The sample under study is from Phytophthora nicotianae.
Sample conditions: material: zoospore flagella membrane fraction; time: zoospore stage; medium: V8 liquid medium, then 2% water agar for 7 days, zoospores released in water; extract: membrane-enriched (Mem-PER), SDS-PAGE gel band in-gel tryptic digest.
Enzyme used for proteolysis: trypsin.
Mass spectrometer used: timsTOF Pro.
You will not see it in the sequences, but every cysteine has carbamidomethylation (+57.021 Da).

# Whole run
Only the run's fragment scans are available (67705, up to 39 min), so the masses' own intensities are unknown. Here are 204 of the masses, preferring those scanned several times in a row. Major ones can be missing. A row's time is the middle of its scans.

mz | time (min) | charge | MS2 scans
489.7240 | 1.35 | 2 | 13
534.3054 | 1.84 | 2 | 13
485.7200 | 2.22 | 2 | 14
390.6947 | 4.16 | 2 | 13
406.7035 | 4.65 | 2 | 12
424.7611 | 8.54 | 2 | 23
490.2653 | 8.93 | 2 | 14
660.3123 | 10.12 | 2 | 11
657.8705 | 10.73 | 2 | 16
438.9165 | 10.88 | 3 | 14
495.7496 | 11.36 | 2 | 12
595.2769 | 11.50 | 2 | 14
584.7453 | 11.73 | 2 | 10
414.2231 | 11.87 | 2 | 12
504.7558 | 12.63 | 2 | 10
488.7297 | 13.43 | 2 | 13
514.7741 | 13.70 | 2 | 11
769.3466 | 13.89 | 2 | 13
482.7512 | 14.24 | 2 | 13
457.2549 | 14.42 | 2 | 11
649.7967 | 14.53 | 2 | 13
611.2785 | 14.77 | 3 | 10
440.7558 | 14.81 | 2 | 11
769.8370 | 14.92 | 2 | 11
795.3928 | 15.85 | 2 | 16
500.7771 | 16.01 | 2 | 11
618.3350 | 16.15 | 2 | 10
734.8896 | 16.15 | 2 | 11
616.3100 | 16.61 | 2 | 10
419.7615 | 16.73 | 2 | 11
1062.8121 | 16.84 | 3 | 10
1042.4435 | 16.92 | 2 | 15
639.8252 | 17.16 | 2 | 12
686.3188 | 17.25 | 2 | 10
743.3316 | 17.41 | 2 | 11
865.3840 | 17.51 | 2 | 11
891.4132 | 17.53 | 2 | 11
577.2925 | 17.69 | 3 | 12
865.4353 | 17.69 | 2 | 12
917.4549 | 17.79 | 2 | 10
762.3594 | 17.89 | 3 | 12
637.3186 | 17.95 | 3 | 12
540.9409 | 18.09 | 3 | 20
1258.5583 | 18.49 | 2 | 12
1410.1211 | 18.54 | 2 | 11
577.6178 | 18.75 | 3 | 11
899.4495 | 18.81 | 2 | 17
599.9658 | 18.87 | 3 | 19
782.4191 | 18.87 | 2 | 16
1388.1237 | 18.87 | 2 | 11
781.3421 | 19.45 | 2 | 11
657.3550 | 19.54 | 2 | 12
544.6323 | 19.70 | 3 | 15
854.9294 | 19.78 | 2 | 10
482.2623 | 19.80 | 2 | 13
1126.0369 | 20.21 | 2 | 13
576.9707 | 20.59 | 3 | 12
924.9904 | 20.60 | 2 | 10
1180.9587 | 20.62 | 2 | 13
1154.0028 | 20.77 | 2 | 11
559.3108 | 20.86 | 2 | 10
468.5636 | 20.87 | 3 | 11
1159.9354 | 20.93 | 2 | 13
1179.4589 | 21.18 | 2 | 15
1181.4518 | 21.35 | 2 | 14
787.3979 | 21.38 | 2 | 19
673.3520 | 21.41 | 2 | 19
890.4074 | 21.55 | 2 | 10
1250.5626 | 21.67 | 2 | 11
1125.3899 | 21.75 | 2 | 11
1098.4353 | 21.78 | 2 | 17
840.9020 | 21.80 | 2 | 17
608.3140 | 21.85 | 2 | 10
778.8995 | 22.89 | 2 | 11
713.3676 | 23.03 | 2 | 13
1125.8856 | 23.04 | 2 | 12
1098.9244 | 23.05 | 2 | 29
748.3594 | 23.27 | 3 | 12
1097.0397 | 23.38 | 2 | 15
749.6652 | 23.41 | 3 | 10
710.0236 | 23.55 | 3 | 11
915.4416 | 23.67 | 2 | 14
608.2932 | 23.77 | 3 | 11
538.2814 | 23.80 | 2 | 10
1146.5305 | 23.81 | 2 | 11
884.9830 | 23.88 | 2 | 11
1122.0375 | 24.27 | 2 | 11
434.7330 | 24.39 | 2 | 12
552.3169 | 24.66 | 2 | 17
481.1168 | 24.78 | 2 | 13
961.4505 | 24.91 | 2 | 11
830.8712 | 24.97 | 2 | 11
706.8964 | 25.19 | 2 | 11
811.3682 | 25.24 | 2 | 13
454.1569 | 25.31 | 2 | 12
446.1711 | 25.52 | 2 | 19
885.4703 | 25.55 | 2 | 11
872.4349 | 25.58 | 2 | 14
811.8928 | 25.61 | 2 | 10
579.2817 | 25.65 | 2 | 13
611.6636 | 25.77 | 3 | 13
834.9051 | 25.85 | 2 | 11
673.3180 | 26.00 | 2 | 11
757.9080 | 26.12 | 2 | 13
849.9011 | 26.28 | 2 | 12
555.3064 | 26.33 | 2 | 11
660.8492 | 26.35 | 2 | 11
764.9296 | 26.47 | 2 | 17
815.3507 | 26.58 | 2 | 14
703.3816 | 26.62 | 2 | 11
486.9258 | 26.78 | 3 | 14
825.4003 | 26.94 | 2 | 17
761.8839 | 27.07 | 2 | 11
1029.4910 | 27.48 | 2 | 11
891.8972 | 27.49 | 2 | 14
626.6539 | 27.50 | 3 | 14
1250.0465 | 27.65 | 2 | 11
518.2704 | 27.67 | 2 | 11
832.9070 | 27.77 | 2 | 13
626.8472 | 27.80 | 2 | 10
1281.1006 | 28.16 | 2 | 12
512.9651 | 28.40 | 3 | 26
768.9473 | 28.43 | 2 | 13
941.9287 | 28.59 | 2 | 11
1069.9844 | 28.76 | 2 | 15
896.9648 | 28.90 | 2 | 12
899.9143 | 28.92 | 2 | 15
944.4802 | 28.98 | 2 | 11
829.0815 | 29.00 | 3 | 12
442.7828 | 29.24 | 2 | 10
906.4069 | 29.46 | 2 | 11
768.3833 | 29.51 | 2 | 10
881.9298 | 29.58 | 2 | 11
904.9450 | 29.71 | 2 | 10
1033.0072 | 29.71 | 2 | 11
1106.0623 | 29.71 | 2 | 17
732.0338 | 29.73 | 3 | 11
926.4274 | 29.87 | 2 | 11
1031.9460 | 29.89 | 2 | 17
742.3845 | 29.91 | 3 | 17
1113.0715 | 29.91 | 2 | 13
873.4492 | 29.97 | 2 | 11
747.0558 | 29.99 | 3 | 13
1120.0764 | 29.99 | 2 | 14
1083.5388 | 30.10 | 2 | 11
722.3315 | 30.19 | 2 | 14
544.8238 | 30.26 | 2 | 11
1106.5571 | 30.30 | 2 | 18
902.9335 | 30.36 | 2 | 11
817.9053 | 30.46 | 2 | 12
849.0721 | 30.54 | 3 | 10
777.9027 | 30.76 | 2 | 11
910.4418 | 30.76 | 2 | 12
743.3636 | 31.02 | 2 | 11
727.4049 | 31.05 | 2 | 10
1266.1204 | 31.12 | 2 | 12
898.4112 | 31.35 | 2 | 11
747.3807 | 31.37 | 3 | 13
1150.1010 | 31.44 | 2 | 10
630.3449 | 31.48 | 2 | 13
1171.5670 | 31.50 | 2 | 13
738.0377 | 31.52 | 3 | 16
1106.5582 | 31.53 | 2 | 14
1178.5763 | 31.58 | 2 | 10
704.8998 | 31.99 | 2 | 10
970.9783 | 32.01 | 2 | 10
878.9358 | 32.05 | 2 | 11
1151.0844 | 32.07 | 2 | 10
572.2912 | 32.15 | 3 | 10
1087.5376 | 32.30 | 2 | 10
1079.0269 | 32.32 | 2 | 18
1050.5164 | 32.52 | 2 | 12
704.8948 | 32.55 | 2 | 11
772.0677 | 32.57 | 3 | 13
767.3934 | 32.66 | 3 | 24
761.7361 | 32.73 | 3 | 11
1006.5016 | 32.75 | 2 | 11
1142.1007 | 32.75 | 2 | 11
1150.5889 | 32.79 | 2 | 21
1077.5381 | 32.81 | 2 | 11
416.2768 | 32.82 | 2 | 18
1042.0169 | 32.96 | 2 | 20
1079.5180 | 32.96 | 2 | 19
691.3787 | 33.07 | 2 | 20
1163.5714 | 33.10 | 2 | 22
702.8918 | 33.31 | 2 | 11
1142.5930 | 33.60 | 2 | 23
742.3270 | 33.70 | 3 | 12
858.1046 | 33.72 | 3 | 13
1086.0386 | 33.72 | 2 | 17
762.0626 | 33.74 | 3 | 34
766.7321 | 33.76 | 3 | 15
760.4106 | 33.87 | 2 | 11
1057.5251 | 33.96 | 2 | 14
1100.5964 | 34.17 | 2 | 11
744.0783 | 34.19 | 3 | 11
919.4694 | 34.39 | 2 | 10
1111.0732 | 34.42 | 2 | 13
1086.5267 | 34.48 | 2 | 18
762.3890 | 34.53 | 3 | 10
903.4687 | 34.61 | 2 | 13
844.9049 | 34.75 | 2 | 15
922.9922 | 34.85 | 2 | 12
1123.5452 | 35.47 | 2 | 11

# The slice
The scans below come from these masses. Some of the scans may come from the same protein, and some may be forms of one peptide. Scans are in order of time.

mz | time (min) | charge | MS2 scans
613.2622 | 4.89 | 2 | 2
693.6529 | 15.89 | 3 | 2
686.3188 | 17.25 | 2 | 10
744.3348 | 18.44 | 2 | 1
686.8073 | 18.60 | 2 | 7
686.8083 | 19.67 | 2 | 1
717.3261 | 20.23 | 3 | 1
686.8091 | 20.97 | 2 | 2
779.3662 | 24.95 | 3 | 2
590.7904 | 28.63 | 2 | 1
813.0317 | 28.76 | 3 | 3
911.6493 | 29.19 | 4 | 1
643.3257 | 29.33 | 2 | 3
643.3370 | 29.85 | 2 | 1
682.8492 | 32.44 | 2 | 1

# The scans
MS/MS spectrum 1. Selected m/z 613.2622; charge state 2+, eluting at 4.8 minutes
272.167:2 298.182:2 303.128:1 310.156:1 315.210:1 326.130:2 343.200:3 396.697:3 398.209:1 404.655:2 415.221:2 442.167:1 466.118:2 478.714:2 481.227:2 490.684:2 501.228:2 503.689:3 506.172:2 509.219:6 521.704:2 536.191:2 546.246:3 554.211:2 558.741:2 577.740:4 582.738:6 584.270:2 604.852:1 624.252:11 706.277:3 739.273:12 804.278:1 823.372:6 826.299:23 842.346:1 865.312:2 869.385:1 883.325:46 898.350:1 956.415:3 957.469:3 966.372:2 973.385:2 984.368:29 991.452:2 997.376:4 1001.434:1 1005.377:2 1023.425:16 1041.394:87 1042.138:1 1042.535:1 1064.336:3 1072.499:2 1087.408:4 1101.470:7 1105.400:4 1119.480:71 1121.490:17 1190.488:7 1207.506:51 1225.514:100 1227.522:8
Matches: {"ALGTGSDDSSCR": "high"}
Protein: Guanine nucleotide-binding protein subunit beta (L916_20344, W2HXC8)
What each peak is: 343.200 -> b4 | 404.655 -> y7-H2O++ | 442.167 -> y8++ | 509.219 -> y4 | 577.740 -> y11++ | 584.270 -> b7-H2O | 624.252 -> y5 | 739.273 -> y6 | 826.299 -> y7 | 865.312 -> y8-H2O | 883.325 -> y8 | 966.372 -> y9-H2O | 984.368 -> y9 | 1041.394 -> y10 | 1225.514 -> prec

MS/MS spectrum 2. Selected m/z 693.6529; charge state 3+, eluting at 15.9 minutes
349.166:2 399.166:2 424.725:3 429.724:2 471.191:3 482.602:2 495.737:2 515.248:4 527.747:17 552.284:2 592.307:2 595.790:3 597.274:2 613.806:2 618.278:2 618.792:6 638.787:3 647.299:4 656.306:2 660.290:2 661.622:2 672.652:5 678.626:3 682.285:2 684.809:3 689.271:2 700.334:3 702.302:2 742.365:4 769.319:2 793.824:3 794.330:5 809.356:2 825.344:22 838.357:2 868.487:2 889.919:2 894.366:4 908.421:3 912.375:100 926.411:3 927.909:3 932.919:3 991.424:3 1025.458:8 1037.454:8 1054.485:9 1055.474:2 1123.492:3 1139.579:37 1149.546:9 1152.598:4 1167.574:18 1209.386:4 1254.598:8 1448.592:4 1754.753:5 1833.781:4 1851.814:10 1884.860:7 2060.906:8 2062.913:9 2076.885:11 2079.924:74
Matches: {"INPHNPSM[+15.9949]FISGSCDSTAK": "fairly high"}
Protein: Guanine nucleotide-binding protein subunit beta (L916_20344, W2HXC8)
What each peak is: 349.166 -> int NPH | 527.747 -> b9++ | 618.792 -> b11-H2O++ | 647.299 -> b12-H2O++ | 656.306 -> b12++ | 660.290 -> y12++ | 742.365 -> b7-H2O | 809.356 -> y15++ | 825.344 -> y8 | 894.366 -> y9-H2O | 912.375 -> y9 | 926.411 -> y17++ | 1025.458 -> y10 | 1037.454 -> b9-NH3 | 1054.485 -> b9 | 1139.579 -> a10 | 1149.546 -> b10-H2O | 1167.574 -> b10 | 1254.598 -> b11 | 1754.753 -> y16 | 1833.781 -> y17-H2O | 1851.814 -> y17

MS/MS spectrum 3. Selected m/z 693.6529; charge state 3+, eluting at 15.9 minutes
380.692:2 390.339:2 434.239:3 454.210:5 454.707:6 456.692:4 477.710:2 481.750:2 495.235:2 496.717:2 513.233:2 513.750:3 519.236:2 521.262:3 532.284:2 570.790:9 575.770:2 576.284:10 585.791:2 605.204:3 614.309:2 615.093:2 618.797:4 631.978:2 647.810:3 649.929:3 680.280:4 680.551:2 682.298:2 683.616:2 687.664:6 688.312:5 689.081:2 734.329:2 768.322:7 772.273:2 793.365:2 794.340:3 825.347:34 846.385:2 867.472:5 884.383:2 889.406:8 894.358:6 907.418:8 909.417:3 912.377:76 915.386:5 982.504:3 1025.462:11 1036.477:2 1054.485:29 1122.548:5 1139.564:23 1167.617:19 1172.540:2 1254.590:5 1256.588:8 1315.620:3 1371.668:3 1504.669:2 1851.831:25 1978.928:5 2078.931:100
Same precursor as scan 2 and at about the same time. Recurring here: scan 2's b9, b11, y8, y9, y10 and y17.
Matches: {"INPHNPSM[+15.9949]FISGSCDSTAK": "fairly high"}
Protein: Guanine nucleotide-binding protein subunit beta (L916_20344, W2HXC8)
What each peak is: 380.692 -> b7++ | 454.210 -> b8++ | 456.692 -> y9++ | 513.233 -> y10++ | 519.236 -> b9-NH3++ | 521.262 -> y5 | 575.770 -> b10-NH3++ | 576.284 -> b5 | 618.797 -> b11-H2O++ | 647.810 -> b12-NH3++ | 768.322 -> y7 | 825.347 -> y8 | 889.406 -> b8-H2O | 894.358 -> y9-H2O | 907.418 -> b8 | 912.377 -> y9 | 1025.462 -> y10 | 1036.477 -> b9-H2O | 1054.485 -> b9 | 1172.540 -> y11 | 1254.590 -> b11 | 1851.831 -> y17 | 2078.931 -> prec

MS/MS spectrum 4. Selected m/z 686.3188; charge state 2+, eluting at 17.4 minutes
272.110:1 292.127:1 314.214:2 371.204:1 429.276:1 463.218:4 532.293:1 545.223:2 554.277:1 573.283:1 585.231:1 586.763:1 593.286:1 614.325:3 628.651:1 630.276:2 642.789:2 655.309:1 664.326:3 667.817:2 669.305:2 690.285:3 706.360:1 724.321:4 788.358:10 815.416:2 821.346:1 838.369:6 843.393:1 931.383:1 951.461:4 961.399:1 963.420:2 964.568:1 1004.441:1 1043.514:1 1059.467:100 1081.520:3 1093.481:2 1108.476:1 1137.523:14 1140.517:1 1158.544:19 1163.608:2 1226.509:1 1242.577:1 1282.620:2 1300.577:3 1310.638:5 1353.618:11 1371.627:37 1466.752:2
Matches: {"AYGELNNFSNDK": "fairly high"}
Protein: Guanine nucleotide-binding protein subunit beta (L916_20344, W2HXC8)
What each peak is: 292.127 -> b3 | 463.218 -> y4 | 630.276 -> b6-H2O | 724.321 -> y6 | 821.346 -> y7-NH3 | 838.369 -> y7 | 951.461 -> y8 | 1137.523 -> y10 | 1300.577 -> y11

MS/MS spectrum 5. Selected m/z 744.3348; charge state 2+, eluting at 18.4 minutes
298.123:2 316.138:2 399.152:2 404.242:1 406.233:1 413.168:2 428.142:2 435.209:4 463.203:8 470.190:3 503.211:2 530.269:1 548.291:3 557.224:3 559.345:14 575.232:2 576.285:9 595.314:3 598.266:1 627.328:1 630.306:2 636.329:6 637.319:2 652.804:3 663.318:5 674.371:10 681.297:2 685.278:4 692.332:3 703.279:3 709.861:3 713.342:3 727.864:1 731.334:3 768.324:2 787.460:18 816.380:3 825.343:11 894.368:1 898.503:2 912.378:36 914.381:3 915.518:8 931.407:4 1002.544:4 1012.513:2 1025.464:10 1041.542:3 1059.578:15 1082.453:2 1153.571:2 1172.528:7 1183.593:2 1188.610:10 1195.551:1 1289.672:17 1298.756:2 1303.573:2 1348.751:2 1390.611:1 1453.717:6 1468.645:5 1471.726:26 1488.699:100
Against scan 2, the neutral mass is about 591.28 Da lighter. The peaks in common include that scan's y8, y9 and y10. Shifted by that mass: scan 2's b9 to 463.203 (b4 here), b10 to 576.285 (b5 here), b11 to 663.318 (b6 here).
Matches: {"PSMFISGSCDSTAK": "high"}
Protein: Guanine nucleotide-binding protein subunit beta (L916_20344, W2HXC8)
What each peak is: 298.123 -> b3-H2O | 316.138 -> b3 | 406.233 -> y4 | 413.168 -> y8++ | 435.209 -> a4 | 463.203 -> b4 | 548.291 -> a5 | 576.285 -> b5 | 663.318 -> b6 | 681.297 -> y6 | 768.324 -> y7 | 825.343 -> y8 | 894.368 -> y9-H2O | 912.378 -> y9 | 1025.464 -> y10 | 1082.453 -> b10 | 1172.528 -> y11 | 1303.573 -> y12 | 1390.611 -> y13

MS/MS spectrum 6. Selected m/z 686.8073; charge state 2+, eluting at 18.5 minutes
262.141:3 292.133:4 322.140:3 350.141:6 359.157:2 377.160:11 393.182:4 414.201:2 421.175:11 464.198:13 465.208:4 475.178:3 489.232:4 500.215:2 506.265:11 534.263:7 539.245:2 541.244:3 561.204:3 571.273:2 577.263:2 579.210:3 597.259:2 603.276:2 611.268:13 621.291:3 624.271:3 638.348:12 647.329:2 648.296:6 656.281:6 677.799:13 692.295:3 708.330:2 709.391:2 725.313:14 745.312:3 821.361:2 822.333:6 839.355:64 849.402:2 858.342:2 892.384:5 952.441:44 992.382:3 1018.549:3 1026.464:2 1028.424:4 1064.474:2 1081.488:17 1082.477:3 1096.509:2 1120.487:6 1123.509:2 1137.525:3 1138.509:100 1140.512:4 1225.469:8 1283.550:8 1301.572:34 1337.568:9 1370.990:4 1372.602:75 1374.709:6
Against scan 4, the neutral mass is about 0.98 Da heavier. Shared peaks include that scan's b3. Shifted by that mass: that scan's y4 to 464.198, y6 to 725.313, y7 to 839.355, y8 to 952.441, y10 to 1138.509.
Matches: {"AYGELNNFSN[+0.9840]DK": "fairly high"}
Protein: Guanine nucleotide-binding protein subunit beta (L916_20344, W2HXC8)
What each peak is: 262.141 -> y2 | 292.133 -> b3 | 359.157 -> y3-H2O | 377.160 -> y3 | 414.201 -> int GELN | 421.175 -> b4 | 464.198 -> y4 | 506.265 -> a5 | 534.263 -> b5 | 541.244 -> y9++ | 611.268 -> y5 | 648.296 -> b6 | 677.799 -> prec-H2O++ | 725.313 -> y6 | 745.312 -> b7-NH3 | 822.333 -> y7-NH3 | 839.355 -> y7 | 892.384 -> b8-NH3 | 952.441 -> y8 | 1064.474 -> y9-NH3 | 1081.488 -> y9 | 1120.487 -> y10-H2O | 1138.509 -> y10 | 1283.550 -> y11-H2O | 1301.572 -> y11 | 1372.602 -> prec

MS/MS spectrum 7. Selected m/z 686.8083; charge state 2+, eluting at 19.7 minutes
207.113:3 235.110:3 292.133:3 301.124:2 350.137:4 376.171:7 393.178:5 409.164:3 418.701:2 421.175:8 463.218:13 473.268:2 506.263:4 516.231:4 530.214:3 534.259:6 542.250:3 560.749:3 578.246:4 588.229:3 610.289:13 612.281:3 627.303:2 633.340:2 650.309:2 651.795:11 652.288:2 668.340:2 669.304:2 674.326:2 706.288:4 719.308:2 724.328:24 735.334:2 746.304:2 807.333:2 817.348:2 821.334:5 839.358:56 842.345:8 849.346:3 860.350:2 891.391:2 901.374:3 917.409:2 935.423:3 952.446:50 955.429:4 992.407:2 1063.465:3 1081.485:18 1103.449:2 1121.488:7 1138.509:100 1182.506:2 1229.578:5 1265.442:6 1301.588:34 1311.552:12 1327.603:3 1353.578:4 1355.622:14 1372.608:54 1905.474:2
The same precursor as scan 6. A modification may sit on another residue here, which would move the fragments between the two sites. Recurring here: scan 6's b3, b4, b5, y7, y8, y9, y10 and y11.
Matches: {"AYGELN[+0.9840]NFSNDK": "fairly high"}
Protein: Guanine nucleotide-binding protein subunit beta (L916_20344, W2HXC8)
What each peak is: 207.113 -> a2 | 235.110 -> b2 | 292.133 -> b3 | 350.137 -> int YGE | 393.178 -> a4 | 421.175 -> b4 | 463.218 -> y4 | 506.263 -> a5 | 534.259 -> b5 | 560.749 -> y10-H2O++ | 610.289 -> y5 | 724.328 -> y6 | 746.304 -> b7-NH3 | 839.358 -> y7 | 935.423 -> y8-NH3 | 952.446 -> y8 | 1063.465 -> y9-H2O | 1081.485 -> y9 | 1121.488 -> y10-NH3 | 1138.509 -> y10 | 1301.588 -> y11 | 1372.608 -> prec

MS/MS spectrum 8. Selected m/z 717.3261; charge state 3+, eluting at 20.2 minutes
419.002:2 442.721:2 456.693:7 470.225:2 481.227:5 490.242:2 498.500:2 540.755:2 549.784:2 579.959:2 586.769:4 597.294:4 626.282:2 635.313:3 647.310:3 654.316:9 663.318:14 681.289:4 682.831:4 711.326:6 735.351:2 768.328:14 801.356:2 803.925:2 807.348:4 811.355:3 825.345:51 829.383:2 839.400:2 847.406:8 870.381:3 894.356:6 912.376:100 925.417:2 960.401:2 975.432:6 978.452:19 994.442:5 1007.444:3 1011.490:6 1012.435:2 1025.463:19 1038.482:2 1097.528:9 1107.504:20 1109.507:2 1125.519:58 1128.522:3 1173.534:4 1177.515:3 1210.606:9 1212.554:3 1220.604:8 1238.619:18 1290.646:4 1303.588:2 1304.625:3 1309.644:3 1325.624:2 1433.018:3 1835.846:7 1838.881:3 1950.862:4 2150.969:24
Relative to scan 5, the neutral mass is about 662.30 Da heavier. The peaks in common include scan 5's y6, y7, y8, y9, y10 and y12. Moved by the same mass: that scan's b3 to 978.452 (b9 here), b4 to 1125.519 (b10 here), b6 to 1325.624 (b12 here).
Matches: {"SINPHNPSMFISGSCDSTAK": "high"}
Protein: Guanine nucleotide-binding protein subunit beta (L916_20344, W2HXC8)
What each peak is: 456.693 -> y9++ | 586.769 -> y11++ | 654.316 -> b12-H2O++ | 663.318 -> b6 | 681.289 -> y6 | 682.831 -> b13-H2O++ | 711.326 -> prec-H2O+++ | 735.351 -> b14++ | 768.328 -> y7 | 801.356 -> y15++ | 825.345 -> y8 | 847.406 -> b8 | 894.356 -> y9-H2O | 912.376 -> y9 | 975.432 -> y18++ | 978.452 -> b9 | 1007.444 -> y10-H2O | 1025.463 -> y10 | 1097.528 -> a10 | 1107.504 -> b10-H2O | 1125.519 -> b10 | 1210.606 -> a11 | 1220.604 -> b11-H2O | 1238.619 -> b11 | 1303.588 -> y12 | 1325.624 -> b12

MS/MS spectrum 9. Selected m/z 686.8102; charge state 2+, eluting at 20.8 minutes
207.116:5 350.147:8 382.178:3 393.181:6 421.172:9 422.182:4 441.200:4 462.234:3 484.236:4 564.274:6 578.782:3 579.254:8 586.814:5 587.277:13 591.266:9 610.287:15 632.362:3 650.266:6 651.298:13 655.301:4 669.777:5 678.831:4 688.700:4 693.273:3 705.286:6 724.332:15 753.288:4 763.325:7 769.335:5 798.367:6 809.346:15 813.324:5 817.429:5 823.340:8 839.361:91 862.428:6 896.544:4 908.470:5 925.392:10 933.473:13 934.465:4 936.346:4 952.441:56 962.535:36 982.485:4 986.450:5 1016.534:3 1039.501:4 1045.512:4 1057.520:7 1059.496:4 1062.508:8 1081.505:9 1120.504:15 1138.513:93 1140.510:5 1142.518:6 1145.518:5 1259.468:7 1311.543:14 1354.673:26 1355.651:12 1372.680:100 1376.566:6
Same precursor as scan 7. Recurring here: scan 7's b4, y5, y6, y7, y8, y9 and y10.
Matches: {"AYGELN[+0.9840]NFSNDK": "high"}
Protein: Guanine nucleotide-binding protein subunit beta (L916_20344, W2HXC8)
What each peak is: 207.116 -> a2 | 393.181 -> a4 | 421.172 -> b4 | 610.287 -> y5 | 651.298 -> y11++ | 724.332 -> y6 | 763.325 -> b7 | 839.361 -> y7 | 952.441 -> y8 | 1081.505 -> y9 | 1120.504 -> y10-H2O | 1138.513 -> y10

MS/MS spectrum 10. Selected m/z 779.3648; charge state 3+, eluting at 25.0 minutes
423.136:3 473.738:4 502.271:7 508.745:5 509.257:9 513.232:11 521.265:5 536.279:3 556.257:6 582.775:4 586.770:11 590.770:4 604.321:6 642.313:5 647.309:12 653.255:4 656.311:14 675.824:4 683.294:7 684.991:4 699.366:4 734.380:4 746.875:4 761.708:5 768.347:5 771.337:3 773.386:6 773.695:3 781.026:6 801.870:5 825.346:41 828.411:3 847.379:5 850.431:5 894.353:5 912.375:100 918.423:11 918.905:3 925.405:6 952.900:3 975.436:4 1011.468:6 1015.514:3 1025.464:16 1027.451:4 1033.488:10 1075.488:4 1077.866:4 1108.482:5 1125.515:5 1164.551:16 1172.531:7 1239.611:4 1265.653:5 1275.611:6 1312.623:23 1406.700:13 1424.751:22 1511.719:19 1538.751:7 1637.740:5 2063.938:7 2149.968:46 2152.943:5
Relative to scan 8, this peptide measures about 186.12 Da heavier. Recurring here: scan 8's y8, y9, y10, y11++ and y18++. Moved by the same mass, divided by the ion's charge: scan 8's b9 to 1164.551 (b11 here), b12 to 1511.719 (b14 here), b14++ to 828.411 (b16++ here).
Matches: {"SVSINPHNPSMFISGSCDSTAK": "high"}
Protein: Guanine nucleotide-binding protein subunit beta (L916_20344, W2HXC8)
What each peak is: 473.738 -> b9++ | 508.745 -> b10-NH3++ | 513.232 -> y10++ | 521.265 -> y5 | 582.775 -> b11++ | 586.770 -> y11++ | 647.309 -> b12-H2O++ | 656.311 -> b12++ | 773.695 -> prec-NH3+++ | 825.346 -> y8 | 828.411 -> b16++ | 894.353 -> y9-H2O | 912.375 -> y9 | 918.423 -> y17++ | 975.436 -> y18++ | 1015.514 -> b10-H2O | 1025.464 -> y10 | 1033.488 -> b10 | 1075.488 -> y20++ | 1164.551 -> b11 | 1172.531 -> y11 | 1406.700 -> b13-H2O | 1511.719 -> b14 | 2149.968 -> y20

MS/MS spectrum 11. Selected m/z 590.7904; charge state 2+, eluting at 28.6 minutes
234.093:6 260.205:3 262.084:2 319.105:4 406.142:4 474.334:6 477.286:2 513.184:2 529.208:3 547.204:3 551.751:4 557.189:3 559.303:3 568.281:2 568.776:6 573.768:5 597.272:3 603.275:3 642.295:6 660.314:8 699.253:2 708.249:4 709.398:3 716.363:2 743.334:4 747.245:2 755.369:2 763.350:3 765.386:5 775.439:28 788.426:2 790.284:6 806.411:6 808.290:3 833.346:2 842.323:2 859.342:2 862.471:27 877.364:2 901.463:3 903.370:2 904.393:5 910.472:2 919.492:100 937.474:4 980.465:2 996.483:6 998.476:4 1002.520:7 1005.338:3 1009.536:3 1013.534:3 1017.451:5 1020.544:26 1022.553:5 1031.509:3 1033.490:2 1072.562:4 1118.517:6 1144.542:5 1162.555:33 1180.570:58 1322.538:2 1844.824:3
Matches: {"CTGSWDTLLK": "high"}
Protein: Guanine nucleotide-binding protein subunit beta (L916_20344, W2HXC8)
What each peak is: 234.093 -> a2 | 262.084 -> b2 | 319.105 -> b3 | 406.142 -> b4 | 474.334 -> y4 | 775.439 -> y6 | 790.284 -> b7-H2O | 808.290 -> b7 | 862.471 -> y7 | 903.370 -> b8-H2O | 919.492 -> y8 | 1002.520 -> y9-H2O | 1020.544 -> y9 | 1180.570 -> prec

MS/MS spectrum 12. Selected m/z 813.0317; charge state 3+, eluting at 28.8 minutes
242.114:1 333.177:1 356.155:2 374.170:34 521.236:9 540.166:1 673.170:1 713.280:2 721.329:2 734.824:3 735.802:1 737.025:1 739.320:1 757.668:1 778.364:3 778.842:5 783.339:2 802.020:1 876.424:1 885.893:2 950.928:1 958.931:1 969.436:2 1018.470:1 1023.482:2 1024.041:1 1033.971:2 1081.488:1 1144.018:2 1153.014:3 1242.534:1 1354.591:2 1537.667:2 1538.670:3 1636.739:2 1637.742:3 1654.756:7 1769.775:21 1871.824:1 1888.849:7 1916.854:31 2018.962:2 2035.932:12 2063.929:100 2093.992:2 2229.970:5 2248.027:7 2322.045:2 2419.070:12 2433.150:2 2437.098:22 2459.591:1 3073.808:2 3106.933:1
Matches: {"TTHTFQGHESDINSVDFFPSGN": "fairly high"}
Protein: Guanine nucleotide-binding protein subunit beta (L916_20344, W2HXC8)
What each peak is: 242.114 -> int PSG | 356.155 -> y4-H2O | 374.170 -> y4 | 521.236 -> y5 | 734.824 -> b13++ | 783.339 -> y7 | 958.931 -> b17++ | 969.436 -> y9 | 1144.018 -> b21-H2O++ | 1153.014 -> b21++ | 1354.591 -> b12 | 1537.667 -> b14-H2O | 1538.670 -> b14-NH3 | 1636.739 -> b15-H2O | 1637.742 -> b15-NH3 | 1654.756 -> b15 | 1769.775 -> b16 | 1888.849 -> a17 | 1916.854 -> b17 | 2035.932 -> a18 | 2063.929 -> b18 | 2229.970 -> b20-H2O | 2248.027 -> b20 | 2437.098 -> prec

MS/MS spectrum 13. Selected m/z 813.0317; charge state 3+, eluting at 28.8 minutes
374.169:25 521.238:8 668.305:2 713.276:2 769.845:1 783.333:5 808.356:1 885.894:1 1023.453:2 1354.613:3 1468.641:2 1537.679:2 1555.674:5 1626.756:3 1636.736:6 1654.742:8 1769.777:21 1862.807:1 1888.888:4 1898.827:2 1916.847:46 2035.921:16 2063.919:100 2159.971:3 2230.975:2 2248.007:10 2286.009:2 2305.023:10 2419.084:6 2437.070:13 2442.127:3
Same precursor as scan 12 and at about the same time. The peaks in common include scan 12's b15, b16, b17, b18, b20, y4, y5 and y7.
Matches: {"TTHTFQGHESDINSVDFFPSGN": "fairly high"}
Protein: Guanine nucleotide-binding protein subunit beta (L916_20344, W2HXC8)
What each peak is: 374.169 -> y4 | 521.238 -> y5 | 668.305 -> y6 | 783.333 -> y7 | 1023.453 -> b18-H2O++ | 1354.613 -> b12 | 1468.641 -> b13 | 1537.679 -> b14-H2O | 1555.674 -> b14 | 1626.756 -> a15 | 1636.736 -> b15-H2O | 1654.742 -> b15 | 1769.777 -> b16 | 1898.827 -> b17-H2O | 1916.847 -> b17 | 2035.921 -> a18 | 2063.919 -> b18 | 2230.975 -> b20-NH3 | 2248.007 -> b20 | 2305.023 -> b21 | 2437.070 -> prec

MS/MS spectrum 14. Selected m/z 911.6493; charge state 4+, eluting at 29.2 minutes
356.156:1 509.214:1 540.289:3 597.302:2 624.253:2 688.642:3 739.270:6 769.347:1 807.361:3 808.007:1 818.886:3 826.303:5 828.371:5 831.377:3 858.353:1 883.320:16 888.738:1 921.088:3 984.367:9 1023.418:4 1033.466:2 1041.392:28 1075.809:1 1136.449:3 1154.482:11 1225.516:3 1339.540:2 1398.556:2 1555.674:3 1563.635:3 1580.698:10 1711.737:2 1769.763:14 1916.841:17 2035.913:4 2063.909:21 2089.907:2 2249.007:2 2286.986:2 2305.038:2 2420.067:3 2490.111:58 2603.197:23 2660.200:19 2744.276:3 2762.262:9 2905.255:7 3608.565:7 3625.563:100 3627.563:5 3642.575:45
Relative to scan 12, the neutral mass is about 1206.49 Da heavier. The peaks in common include scan 12's b16, b17 and b18.
Matches: {"TTHTFQGHESDINSVDFFPSGNALGTGSDDSSCR": "fairly high"}
Protein: Guanine nucleotide-binding protein subunit beta (L916_20344, W2HXC8)
What each peak is: 356.156 -> int PSGN | 509.214 -> y4 | 688.642 -> b18+++ | 739.270 -> y6 | 769.347 -> b14-H2O++ | 818.886 -> b15-H2O++ | 826.303 -> y7 | 883.320 -> y8 | 921.088 -> b26+++ | 984.367 -> y9 | 1041.392 -> y10 | 1136.449 -> y11-H2O | 1154.482 -> y11 | 1225.516 -> y12 | 1339.540 -> y13 | 1555.674 -> b14 | 1563.635 -> y16-NH3 | 1769.763 -> b16 | 1916.841 -> b17 | 2035.913 -> a18 | 2063.909 -> b18 | 2286.986 -> b21-H2O | 2305.038 -> b21 | 2490.111 -> b23 | 2603.197 -> b24 | 2660.200 -> b25

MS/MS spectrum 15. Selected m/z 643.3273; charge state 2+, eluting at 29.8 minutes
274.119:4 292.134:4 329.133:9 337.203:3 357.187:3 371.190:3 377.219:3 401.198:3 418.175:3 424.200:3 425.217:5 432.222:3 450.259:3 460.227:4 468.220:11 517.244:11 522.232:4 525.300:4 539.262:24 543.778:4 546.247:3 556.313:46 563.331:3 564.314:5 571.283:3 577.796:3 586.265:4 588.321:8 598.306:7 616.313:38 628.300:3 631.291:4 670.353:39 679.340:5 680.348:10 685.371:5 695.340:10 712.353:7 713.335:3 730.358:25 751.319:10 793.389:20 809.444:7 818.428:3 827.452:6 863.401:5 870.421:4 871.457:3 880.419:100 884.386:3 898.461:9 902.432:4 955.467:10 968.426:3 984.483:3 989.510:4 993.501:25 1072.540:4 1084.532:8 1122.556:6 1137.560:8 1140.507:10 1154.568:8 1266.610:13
Matches: {"VSCLGVNPAGQAL": "fairly high"}
Protein: Guanine nucleotide-binding protein subunit beta (L916_20344, W2HXC8)
What each peak is: 329.133 -> b3-H2O | 371.190 -> y4-NH3 | 418.175 -> int SCLG | 425.217 -> int PAGQA | 460.227 -> b4 | 517.244 -> b5 | 556.313 -> y6 | 588.321 -> a6 | 598.306 -> b6-H2O | 616.313 -> b6 | 670.353 -> y7 | 712.353 -> b7-H2O | 713.335 -> b7-NH3 | 730.358 -> b7 | 880.419 -> b9-H2O | 898.461 -> b9 | 955.467 -> b10 | 1154.568 -> b12

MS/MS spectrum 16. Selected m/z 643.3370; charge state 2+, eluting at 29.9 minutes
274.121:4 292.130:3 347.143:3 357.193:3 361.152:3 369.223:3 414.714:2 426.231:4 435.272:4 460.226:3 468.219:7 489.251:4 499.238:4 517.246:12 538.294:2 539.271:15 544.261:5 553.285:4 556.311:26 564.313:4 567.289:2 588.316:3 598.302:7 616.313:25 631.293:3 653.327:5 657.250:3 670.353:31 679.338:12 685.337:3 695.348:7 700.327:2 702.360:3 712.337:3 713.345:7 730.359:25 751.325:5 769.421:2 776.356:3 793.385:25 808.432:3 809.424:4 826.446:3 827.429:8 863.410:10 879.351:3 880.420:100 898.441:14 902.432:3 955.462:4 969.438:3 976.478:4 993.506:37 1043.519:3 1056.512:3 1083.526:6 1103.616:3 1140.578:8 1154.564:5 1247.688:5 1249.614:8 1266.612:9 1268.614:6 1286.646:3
Same precursor as scan 15 and at about the same time. Recurring here: that scan's b5, b6, b7, b9, b10, b12, y6 and y7.
Matches: {"VSCLGVNPAGQAL": "high"}
Protein: Guanine nucleotide-binding protein subunit beta (L916_20344, W2HXC8)
What each peak is: 274.121 -> int CL | 347.143 -> b3 | 361.152 -> int SCL | 460.226 -> b4 | 489.251 -> a5 | 499.238 -> b5-H2O | 517.246 -> b5 | 556.311 -> y6 | 588.316 -> a6 | 598.302 -> b6-H2O | 616.313 -> b6 | 653.327 -> y7-NH3 | 670.353 -> y7 | 702.360 -> a7 | 712.337 -> b7-H2O | 730.359 -> b7 | 769.421 -> y8 | 809.424 -> y9-NH3 | 826.446 -> y9 | 898.441 -> b9 | 955.462 -> b10 | 1083.526 -> b11 | 1154.564 -> b12

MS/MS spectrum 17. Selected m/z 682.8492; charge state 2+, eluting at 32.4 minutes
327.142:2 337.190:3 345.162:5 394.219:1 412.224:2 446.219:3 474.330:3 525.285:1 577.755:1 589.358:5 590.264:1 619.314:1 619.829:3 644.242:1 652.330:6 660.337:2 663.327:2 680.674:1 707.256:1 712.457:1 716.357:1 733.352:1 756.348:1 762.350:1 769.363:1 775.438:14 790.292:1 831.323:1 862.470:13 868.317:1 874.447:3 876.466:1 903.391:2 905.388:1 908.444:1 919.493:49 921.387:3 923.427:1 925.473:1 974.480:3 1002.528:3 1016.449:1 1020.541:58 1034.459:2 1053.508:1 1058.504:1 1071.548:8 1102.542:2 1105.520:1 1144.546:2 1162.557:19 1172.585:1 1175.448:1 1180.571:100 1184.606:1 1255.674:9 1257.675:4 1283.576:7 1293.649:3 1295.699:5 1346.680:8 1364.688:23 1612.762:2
Against scan 11, this peptide measures about 184.12 Da heavier. Recurring here: that scan's y4, y6, y7, y8 and y9. Moved by the same mass: scan 11's b4 to 590.264 (b6 here).
Matches: {"ALCTGSWDTLLK": "high"}
Protein: Guanine nucleotide-binding protein subunit beta (L916_20344, W2HXC8)
What each peak is: 345.162 -> b3 | 474.330 -> y4 | 589.358 -> y5 | 590.264 -> b6 | 775.438 -> y6 | 862.470 -> y7 | 919.493 -> y8 | 1002.528 -> y9-H2O | 1020.541 -> y9 | 1162.557 -> y10-H2O | 1180.571 -> y10 | 1293.649 -> y11 | 1364.688 -> prec

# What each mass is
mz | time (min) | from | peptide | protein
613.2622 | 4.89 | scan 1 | ALGTGSDDSSCR | Guanine nucleotide-binding protein subunit beta (W2HXC8)
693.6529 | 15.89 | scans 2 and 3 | INPHNPSM[+15.9949]FISGSCDSTAK | Guanine nucleotide-binding protein subunit beta (W2HXC8)
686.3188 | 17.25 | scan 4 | AYGELNNFSNDK | Guanine nucleotide-binding protein subunit beta (W2HXC8)
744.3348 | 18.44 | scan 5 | PSMFISGSCDSTAK | Guanine nucleotide-binding protein subunit beta (W2HXC8)
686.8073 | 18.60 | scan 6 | AYGELNNFSN[+0.9840]DK | Guanine nucleotide-binding protein subunit beta (W2HXC8)
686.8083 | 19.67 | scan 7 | AYGELN[+0.9840]NFSNDK | Guanine nucleotide-binding protein subunit beta (W2HXC8)
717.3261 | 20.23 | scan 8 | SINPHNPSMFISGSCDSTAK | Guanine nucleotide-binding protein subunit beta (W2HXC8)
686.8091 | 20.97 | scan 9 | AYGELN[+0.9840]NFSNDK | Guanine nucleotide-binding protein subunit beta (W2HXC8)
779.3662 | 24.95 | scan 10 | SVSINPHNPSMFISGSCDSTAK | Guanine nucleotide-binding protein subunit beta (W2HXC8)
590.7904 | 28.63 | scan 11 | CTGSWDTLLK | Guanine nucleotide-binding protein subunit beta (W2HXC8)
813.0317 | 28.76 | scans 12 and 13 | TTHTFQGHESDINSVDFFPSGN | Guanine nucleotide-binding protein subunit beta (W2HXC8)
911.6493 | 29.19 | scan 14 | TTHTFQGHESDINSVDFFPSGNALGTGSDDSSCR | Guanine nucleotide-binding protein subunit beta (W2HXC8)
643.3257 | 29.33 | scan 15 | VSCLGVNPAGQAL | Guanine nucleotide-binding protein subunit beta (W2HXC8)
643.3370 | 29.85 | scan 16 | VSCLGVNPAGQAL | Guanine nucleotide-binding protein subunit beta (W2HXC8)
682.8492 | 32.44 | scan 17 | ALCTGSWDTLLK | Guanine nucleotide-binding protein subunit beta (W2HXC8)

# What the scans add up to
- Scans 1, 2, 3, 4, 5, 6, 7, 8, 9, 10, 11, 12, 13, 14, 15, 16 and 17: 11 peptides of Guanine nucleotide-binding protein subunit beta (L916_20344, W2HXC8). These scans cover residues 190-211, 220-253, 259-270 and 319-341 of its 344 residues.